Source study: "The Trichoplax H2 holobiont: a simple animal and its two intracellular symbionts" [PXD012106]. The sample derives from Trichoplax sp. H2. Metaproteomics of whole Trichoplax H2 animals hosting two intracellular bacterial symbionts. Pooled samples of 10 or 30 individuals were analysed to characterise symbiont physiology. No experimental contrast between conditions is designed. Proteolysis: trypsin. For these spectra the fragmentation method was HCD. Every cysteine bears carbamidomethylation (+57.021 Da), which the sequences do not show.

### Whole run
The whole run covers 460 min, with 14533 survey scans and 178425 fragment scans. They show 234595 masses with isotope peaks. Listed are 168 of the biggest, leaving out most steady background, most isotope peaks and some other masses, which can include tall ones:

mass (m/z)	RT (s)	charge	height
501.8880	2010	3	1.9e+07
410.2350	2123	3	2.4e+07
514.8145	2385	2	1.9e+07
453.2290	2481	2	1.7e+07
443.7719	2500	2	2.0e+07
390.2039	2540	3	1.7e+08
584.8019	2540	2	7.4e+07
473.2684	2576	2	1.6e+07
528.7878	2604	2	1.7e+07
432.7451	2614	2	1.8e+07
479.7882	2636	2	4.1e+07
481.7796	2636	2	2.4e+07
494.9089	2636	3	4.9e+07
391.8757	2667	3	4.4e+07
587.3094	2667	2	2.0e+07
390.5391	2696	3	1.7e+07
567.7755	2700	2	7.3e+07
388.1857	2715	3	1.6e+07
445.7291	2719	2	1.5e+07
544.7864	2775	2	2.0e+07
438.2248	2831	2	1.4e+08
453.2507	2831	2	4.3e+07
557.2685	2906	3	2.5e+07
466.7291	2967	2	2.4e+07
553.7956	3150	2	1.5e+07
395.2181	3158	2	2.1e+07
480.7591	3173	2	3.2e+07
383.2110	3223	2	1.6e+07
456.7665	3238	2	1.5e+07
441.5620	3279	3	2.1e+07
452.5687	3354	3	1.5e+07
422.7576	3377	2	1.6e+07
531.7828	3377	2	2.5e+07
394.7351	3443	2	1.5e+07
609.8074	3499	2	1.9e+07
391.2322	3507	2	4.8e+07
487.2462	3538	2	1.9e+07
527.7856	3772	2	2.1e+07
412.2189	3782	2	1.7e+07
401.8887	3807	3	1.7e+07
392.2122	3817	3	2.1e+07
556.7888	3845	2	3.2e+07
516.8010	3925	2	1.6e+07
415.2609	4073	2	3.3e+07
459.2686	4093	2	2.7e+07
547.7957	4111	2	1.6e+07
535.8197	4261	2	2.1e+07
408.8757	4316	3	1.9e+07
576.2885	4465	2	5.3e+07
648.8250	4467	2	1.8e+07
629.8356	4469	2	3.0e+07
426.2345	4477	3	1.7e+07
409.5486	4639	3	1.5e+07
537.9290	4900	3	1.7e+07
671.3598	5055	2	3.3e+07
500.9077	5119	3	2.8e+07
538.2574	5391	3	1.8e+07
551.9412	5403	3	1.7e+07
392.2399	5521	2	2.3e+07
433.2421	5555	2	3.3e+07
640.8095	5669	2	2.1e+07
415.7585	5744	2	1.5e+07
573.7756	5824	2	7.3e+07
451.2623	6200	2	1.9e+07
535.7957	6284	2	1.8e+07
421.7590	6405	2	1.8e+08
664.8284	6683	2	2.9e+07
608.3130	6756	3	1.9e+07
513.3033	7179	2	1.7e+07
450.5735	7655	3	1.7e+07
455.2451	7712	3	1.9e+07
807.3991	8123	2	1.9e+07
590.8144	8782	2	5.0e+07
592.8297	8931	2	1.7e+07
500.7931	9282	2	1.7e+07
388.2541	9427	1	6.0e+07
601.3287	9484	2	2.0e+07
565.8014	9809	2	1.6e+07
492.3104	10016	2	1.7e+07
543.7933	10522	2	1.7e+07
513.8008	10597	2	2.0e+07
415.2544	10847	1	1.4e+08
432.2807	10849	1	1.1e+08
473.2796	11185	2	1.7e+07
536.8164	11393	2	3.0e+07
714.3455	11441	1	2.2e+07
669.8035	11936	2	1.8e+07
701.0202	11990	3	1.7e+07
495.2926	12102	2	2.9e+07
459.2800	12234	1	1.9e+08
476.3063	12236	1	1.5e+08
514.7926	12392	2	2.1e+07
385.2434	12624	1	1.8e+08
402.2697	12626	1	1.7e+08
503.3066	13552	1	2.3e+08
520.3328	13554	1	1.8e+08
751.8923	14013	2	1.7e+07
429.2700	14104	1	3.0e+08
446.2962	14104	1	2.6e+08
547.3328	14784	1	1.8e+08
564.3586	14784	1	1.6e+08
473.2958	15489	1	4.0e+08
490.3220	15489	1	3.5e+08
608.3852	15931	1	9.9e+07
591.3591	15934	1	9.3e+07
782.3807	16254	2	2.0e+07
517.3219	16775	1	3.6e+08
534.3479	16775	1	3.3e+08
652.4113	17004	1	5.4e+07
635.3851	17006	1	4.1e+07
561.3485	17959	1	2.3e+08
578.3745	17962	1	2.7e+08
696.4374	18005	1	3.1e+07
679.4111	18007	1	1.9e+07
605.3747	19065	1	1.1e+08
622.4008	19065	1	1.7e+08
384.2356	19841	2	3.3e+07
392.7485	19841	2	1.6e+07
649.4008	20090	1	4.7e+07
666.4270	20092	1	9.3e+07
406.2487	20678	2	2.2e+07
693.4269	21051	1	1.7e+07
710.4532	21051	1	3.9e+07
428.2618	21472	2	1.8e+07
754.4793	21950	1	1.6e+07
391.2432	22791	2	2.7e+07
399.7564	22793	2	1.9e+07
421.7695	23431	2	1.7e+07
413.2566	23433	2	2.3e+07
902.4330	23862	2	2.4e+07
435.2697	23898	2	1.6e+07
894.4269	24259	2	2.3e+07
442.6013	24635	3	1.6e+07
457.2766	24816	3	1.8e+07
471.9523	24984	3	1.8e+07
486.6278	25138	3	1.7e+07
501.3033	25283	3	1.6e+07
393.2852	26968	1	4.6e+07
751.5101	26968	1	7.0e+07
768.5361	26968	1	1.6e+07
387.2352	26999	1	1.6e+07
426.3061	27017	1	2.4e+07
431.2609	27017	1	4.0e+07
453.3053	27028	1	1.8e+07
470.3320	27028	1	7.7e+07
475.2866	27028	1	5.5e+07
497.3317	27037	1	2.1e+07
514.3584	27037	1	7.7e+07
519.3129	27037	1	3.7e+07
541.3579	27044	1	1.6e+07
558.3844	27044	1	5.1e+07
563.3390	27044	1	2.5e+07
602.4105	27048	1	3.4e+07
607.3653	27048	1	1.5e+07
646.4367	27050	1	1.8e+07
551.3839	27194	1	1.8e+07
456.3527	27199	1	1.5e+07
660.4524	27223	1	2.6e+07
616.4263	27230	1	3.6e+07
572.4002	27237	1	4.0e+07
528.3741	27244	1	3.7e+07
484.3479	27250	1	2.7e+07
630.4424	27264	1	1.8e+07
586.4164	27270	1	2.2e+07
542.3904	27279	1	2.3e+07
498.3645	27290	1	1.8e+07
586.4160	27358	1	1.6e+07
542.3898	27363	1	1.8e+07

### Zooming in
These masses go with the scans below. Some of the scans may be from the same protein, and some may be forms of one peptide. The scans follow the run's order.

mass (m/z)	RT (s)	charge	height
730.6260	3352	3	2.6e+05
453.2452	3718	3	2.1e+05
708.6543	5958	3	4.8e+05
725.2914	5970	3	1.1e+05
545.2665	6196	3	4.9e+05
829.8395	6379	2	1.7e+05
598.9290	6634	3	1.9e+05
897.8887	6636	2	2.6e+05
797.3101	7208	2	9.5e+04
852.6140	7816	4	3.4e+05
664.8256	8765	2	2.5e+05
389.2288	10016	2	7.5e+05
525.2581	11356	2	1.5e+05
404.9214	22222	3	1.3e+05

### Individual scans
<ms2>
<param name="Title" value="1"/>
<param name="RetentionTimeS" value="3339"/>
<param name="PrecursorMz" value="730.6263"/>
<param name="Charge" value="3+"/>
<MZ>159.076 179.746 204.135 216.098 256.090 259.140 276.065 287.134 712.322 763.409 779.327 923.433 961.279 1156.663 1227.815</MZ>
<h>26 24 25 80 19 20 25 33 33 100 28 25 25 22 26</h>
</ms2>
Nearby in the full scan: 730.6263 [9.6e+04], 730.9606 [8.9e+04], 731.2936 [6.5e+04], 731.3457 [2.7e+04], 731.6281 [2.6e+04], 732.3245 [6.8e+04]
Likeliest peptide: TGGACDASTGNCDCPPHVEGK
Estimated confidence: fairly confident
Fragment annotation: [(763.41, "y7"), (216.10, "b3"), (287.13, "b4"), (779.33, "y14++"), (159.08, "b2"), (276.07, "internal CD"), (204.14, "y2"), (923.43, "y8"), (259.14, "a4")]

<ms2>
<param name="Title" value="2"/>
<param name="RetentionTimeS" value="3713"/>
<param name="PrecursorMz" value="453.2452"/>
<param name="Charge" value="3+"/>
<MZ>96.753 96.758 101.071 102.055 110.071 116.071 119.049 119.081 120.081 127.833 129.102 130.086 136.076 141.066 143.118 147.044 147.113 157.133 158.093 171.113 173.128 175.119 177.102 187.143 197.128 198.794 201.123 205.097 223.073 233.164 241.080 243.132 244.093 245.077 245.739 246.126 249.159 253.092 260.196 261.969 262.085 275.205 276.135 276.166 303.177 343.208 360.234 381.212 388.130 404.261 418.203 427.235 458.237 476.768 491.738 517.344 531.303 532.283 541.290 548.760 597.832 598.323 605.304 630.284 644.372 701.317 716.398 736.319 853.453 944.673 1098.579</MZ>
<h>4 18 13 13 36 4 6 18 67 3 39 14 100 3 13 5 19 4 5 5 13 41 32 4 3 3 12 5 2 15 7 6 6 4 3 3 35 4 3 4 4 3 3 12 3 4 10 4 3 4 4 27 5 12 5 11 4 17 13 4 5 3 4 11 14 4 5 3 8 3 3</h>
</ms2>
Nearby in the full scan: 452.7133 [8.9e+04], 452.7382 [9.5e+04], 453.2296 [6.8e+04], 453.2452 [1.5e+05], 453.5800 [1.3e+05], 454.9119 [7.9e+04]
Likeliest peptide: YLEVHDQIGKR
Estimated confidence: confident
Fragment annotation: [(136.08, "Y immonium"), (175.12, "y1"), (110.07, "H immonium"), (249.16, "a2"), (427.24, "y7++"), (532.28, "y9-H2O++"), (102.06, "E immonium"), (541.29, "y9++"), (101.07, "Q immonium"), (476.77, "y8++"), (360.23, "y3"), (597.83, "y10++"), (158.09, "y1-NH3"), (716.40, "y6"), (343.21, "y3-NH3")]

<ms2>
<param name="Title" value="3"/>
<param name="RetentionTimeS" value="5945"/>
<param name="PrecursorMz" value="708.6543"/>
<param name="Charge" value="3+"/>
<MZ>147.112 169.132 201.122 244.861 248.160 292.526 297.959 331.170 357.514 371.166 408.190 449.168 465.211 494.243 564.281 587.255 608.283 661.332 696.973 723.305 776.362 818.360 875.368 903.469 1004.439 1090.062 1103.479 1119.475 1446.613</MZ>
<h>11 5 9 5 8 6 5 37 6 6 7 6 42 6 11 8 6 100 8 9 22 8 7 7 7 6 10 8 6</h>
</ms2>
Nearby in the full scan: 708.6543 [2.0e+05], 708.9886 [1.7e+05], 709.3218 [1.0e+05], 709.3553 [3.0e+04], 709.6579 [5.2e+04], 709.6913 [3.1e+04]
Likeliest peptide: QCKPGTYGLDNNDPVGCTK
Estimated confidence: confident
Fragment annotation: [(661.33, "y6"), (465.21, "y4"), (331.17, "y6++"), (776.36, "y7"), (564.28, "y5"), (147.11, "y1"), (1103.48, "b10-NH3"), (723.31, "b13-H2O++"), (1119.48, "y10"), (248.16, "y2"), (875.37, "b8-NH3"), (408.19, "y3"), (1004.44, "y9"), (494.24, "b9-H2O++")]

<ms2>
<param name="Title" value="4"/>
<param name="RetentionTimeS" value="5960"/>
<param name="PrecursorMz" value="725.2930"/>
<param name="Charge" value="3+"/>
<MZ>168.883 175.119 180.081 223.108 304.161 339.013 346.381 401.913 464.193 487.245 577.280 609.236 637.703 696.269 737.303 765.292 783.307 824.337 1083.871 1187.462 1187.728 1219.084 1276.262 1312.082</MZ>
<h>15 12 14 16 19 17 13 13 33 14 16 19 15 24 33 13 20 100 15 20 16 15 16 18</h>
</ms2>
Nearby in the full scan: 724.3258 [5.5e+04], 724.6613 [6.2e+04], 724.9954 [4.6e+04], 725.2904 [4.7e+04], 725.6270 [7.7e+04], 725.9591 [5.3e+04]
Likeliest peptide: RCEYSSTTDSYSCLCER
Estimated confidence: confident
Fragment annotation: [(824.34, "y6"), (737.30, "y5"), (464.19, "y3"), (696.27, "b5"), (1187.46, "b10"), (783.31, "b6"), (304.16, "y2"), (609.24, "b4"), (577.28, "y4"), (765.29, "b6-H2O"), (175.12, "y1")]

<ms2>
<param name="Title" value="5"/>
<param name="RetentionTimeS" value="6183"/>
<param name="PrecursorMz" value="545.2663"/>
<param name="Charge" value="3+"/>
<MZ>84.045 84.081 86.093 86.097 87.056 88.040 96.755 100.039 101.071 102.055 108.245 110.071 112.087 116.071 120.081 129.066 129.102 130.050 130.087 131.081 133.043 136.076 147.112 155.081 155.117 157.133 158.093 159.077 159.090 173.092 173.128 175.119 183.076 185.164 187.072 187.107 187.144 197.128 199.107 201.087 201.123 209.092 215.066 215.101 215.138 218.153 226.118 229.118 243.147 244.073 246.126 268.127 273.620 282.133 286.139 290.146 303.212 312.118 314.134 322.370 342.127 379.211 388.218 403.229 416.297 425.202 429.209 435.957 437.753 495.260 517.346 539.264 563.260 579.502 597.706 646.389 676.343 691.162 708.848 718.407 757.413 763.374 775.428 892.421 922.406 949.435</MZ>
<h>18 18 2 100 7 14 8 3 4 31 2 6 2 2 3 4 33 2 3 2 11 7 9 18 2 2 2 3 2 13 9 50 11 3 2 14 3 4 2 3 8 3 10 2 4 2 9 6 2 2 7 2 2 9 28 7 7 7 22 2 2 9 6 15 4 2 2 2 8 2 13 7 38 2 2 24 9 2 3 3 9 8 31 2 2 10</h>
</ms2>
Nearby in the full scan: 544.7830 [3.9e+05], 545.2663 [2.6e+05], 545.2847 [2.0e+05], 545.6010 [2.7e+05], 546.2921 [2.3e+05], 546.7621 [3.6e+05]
Likeliest peptide: EAELNKGESICIDR
Estimated confidence: confident
Fragment annotation: [(86.10, "L/I immonium"), (175.12, "y1"), (563.26, "y4"), (102.06, "a1"), (84.05, "E-H2O immonium"), (84.08, "K-NH3 immonium"), (403.23, "y3"), (88.04, "D immonium"), (173.09, "a2"), (133.04, "C(cam) immonium"), (183.08, "b2-H2O"), (949.44, "y8"), (173.13, "internal SI-CO"), (282.13, "y4++"), (676.34, "y5"), (763.37, "y6"), (201.12, "internal SI"), (87.06, "N immonium"), (290.15, "y2"), (312.12, "b3-H2O"), (539.26, "y9++"), (229.12, "internal ID"), (201.09, "b2"), (708.85, "y12-NH3++"), (159.08, "internal GE-CO"), (273.62, "y4-NH3++"), (158.09, "y1-NH3"), (425.20, "b4-H2O"), (243.15, "internal NK"), (429.21, "internal NKGE"), (112.09, "R-NH3 immonium"), (187.07, "internal GE"), (892.42, "y7")]

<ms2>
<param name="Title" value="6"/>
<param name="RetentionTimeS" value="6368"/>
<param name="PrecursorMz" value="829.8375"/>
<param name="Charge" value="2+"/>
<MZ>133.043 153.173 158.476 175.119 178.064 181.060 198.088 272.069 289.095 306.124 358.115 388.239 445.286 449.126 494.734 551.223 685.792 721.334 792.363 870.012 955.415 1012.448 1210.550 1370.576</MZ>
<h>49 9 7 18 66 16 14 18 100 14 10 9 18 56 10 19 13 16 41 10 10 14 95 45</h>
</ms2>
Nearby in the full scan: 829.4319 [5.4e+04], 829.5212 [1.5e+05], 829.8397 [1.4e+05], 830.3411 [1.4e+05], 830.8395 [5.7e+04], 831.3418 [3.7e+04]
Likeliest peptide: CQCPTGYAGLSCER
Estimated confidence: confident
Fragment annotation: [(289.10, "b2"), (1210.55, "y11"), (449.13, "b3"), (133.04, "a1"), (1370.58, "y12"), (792.36, "y7"), (551.22, "y4"), (272.07, "b2-NH3"), (175.12, "y1"), (721.33, "y6"), (1012.45, "y9"), (685.79, "y12++")]

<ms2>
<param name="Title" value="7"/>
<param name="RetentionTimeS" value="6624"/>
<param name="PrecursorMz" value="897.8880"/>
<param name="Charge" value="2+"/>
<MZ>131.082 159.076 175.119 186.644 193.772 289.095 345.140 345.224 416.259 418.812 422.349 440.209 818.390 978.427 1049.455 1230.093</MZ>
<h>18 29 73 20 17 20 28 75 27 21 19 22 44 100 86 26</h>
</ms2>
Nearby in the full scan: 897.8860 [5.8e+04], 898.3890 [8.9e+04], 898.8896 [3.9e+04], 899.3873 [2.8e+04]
Likeliest peptide: SAIDACQACGCNAAGIR
Estimated confidence: fairly confident
Fragment annotation: [(978.43, "y9"), (1049.46, "y10"), (345.22, "y3"), (175.12, "y1"), (818.39, "y8"), (159.08, "b2"), (416.26, "y4"), (440.21, "b5-H2O"), (289.10, "internal CQ"), (131.08, "a2")]

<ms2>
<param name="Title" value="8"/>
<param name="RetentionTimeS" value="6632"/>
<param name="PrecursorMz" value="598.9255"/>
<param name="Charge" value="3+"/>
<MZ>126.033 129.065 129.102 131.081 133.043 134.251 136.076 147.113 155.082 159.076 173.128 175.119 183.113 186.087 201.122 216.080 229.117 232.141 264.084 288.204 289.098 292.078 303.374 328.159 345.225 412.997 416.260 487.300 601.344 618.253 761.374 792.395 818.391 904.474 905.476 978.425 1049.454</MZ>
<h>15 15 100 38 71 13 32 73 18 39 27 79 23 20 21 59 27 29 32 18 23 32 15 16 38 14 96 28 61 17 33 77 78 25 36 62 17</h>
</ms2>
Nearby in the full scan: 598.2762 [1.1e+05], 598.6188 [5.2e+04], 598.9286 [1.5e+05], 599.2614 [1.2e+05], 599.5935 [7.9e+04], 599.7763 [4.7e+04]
The same neutral mass as scan 7, in a different charge state and at about the same time. Recurring here: that scan's b2, y1, y3, y4, y8, y9 and y10.
Likeliest peptide: SAIDACQACGCNAAGIR
Estimated confidence: confident
Fragment annotation: [(416.26, "y4"), (175.12, "y1"), (818.39, "y8"), (133.04, "C(cam) immonium"), (978.43, "y9"), (601.34, "y6"), (159.08, "b2"), (131.08, "a2"), (345.23, "y3"), (761.37, "y7"), (487.30, "y5"), (229.12, "internal ID"), (289.10, "internal CQ"), (201.12, "internal ID-CO"), (186.09, "internal NA"), (288.20, "y2"), (1049.45, "y10"), (618.25, "b6"), (129.07, "internal AG")]

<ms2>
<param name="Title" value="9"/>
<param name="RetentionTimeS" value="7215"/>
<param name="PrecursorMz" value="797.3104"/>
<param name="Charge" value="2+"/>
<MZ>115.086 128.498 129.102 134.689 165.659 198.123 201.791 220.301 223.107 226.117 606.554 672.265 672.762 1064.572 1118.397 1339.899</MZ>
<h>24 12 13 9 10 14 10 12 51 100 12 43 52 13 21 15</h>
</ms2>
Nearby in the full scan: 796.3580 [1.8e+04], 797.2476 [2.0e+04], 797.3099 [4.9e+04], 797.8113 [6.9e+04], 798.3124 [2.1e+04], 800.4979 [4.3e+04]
Likeliest peptide: SYPQMNSGDCFCK
Estimated confidence: tentative
Fragment annotation: [(672.76, "y11++ 13C"), (223.11, "a2"), (672.27, "y11++"), (1118.40, "y9"), (129.10, "y1-H2O")]

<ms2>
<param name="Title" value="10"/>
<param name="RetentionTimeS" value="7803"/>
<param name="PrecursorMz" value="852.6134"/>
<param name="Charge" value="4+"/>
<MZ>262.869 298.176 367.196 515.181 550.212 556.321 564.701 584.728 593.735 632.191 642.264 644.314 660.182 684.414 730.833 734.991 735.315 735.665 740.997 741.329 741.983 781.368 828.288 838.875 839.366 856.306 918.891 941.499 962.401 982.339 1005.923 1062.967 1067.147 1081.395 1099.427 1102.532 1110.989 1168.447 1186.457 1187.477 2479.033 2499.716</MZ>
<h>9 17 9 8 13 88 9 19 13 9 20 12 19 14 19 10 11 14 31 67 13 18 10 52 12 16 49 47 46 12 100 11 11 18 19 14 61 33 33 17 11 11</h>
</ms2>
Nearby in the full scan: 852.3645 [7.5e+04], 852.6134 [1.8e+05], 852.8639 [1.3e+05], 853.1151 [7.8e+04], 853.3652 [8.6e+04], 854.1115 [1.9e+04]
Likeliest peptide: SCDCHPVGSVSPLSSCDTSSGQCPCKPGIGGR isolated at M+1
Estimated confidence: fairly confident
Fragment annotation: [(1005.92, "y19++"), (556.32, "y6"), (741.33, "y21+++ 13C"), (1110.99, "y21++"), (838.88, "y16++"), (918.89, "y17++"), (941.50, "y9"), (962.40, "y18++"), (1168.45, "b11-H2O"), (1186.46, "b11"), (741.00, "y21+++"), (642.26, "b12++"), (584.73, "b11-H2O++"), (730.83, "y14++"), (660.18, "b5"), (1099.43, "b10"), (781.37, "y15++"), (298.18, "internal SPL"), (856.31, "b7"), (684.41, "y7"), (593.74, "b11++"), (550.21, "b10++"), (982.34, "b9-H2O"), (632.19, "a5")]

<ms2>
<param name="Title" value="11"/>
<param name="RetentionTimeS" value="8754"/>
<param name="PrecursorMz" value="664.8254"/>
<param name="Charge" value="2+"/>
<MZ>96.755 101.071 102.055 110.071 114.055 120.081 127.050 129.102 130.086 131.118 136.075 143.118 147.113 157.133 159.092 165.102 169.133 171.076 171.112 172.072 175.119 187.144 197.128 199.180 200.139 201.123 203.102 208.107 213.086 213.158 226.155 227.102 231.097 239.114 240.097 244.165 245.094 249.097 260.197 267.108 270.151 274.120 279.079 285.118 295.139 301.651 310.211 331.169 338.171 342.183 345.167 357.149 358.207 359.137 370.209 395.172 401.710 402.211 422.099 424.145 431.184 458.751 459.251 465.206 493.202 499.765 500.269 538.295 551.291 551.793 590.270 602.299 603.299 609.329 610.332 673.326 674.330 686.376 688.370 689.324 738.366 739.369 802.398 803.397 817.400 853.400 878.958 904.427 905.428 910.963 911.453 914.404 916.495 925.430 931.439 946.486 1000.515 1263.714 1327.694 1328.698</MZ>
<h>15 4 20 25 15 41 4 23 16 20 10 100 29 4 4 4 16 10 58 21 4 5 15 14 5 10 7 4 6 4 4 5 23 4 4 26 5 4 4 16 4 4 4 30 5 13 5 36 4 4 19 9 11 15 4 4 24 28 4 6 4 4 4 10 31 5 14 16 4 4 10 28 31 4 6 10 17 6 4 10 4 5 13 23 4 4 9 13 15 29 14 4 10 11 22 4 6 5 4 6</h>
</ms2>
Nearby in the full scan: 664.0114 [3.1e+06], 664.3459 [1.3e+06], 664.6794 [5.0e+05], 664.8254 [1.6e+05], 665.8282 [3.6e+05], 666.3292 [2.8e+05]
Likeliest peptide: (+42.01)-AGNINNLDEQAK
Estimated confidence: fairly confident
Fragment annotation: [(285.12, "b3"), (147.11, "y1"), (129.10, "y1-H2O"), (931.44, "y8"), (102.06, "E immonium"), (130.09, "y1-NH3"), (267.11, "b3-H2O"), (114.06, "b1"), (201.12, "y2-NH3"), (590.27, "y5"), (171.08, "b2"), (200.14, "y2-H2O"), (739.37, "b7"), (817.40, "y7"), (914.40, "y8-NH3"), (101.07, "Q immonium")]

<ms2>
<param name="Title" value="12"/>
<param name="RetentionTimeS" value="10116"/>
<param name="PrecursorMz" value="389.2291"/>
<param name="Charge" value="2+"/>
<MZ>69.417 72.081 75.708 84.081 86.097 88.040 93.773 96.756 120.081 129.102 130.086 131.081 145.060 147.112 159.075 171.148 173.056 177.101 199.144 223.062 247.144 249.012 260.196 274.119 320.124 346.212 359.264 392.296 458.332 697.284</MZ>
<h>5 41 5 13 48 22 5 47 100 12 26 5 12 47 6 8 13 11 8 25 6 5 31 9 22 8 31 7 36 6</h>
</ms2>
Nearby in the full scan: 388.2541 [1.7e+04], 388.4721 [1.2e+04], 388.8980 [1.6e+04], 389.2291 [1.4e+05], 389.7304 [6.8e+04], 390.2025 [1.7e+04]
Likeliest peptide: no confident match

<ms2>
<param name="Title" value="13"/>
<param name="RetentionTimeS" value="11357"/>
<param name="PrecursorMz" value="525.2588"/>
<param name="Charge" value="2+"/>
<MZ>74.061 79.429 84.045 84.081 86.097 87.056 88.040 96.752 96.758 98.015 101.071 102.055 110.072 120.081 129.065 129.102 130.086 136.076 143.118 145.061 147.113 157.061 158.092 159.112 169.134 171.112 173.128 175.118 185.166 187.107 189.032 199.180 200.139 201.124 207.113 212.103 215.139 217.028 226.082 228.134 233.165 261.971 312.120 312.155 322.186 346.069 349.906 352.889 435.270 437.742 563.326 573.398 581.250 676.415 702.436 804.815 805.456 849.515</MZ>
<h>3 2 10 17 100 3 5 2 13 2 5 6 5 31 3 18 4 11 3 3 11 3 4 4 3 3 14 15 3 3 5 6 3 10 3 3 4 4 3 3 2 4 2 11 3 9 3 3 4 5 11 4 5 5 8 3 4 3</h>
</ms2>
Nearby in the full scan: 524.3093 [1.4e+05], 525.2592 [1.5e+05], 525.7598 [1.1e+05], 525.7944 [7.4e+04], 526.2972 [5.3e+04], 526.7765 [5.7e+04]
Likeliest peptide: no reliable match

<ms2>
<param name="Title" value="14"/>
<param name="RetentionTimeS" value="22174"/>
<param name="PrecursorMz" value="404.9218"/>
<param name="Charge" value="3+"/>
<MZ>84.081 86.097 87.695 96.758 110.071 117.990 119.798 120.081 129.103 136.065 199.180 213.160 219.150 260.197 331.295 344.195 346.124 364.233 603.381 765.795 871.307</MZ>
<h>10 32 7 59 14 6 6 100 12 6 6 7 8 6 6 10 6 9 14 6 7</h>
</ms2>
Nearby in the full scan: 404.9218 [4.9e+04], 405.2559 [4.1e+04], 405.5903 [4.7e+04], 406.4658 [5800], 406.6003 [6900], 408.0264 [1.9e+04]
Likeliest peptide: KLMIQIPLTR
Estimated confidence: doubtful
Fragment annotation: [(86.10, "L/I immonium"), (84.08, "K-NH3 immonium"), (364.23, "b6++")]

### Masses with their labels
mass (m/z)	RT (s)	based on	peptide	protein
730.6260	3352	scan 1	TGGACDASTGNCDCPPHVEGK	Uncharacterized protein (B3S235)
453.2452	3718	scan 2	YLEVHDQIGKR	Mitochondrial import inner membrane translocase subunit (B3RJD4)
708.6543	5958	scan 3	QCKPGTYGLDNNDPVGCTK	Uncharacterized protein (B3S235)
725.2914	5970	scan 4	RCEYSSTTDSYSCLCER	Uncharacterized protein (B3S235)
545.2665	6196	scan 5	EAELNKGESICIDR	Mitochondrial import inner membrane translocase subunit (B3RJD4)
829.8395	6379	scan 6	CQCPTGYAGLSCER	Uncharacterized protein (B3S235)
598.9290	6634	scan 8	SAIDACQACGCNAAGIR	Uncharacterized protein (B3S235)
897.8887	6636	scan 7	SAIDACQACGCNAAGIR	Uncharacterized protein (B3S235)
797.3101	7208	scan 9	SYPQMNSGDCFCK (uncertain)	Uncharacterized protein (B3S235), if the peptide is right
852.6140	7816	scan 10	SCDCHPVGSVSPLSSCDTSSGQCPCKPGIGGR isolated at M+1	Uncharacterized protein (B3S235)
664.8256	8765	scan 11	(+42.01)-AGNINNLDEQAK	Mitochondrial import inner membrane translocase subunit (B3RJD4)
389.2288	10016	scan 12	no label	-
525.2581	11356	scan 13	no label	-
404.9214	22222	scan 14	KLMIQIPLTR (only a guess)	Uncharacterized protein (B3S235), if the peptide is right

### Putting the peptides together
- Scans 1, 3, 4, 6, 7, 8 and 10: 6 peptides of Uncharacterized protein (TRIADDRAFT_27868, B3S235, Trichoplax adhaerens). These scans cover residues 268-284, 379-395, 480-498, 695-708, 884-915 and 940-960 of its 995 residues. Scans 9 and 14 may belong here too.
- Scans 2, 5 and 11: 3 peptides of Mitochondrial import inner membrane translocase subunit (TRIADDRAFT_18962, B3RJD4, Trichoplax adhaerens). These scans cover residues 2-13, 47-60 and 65-75 of its 90 residues.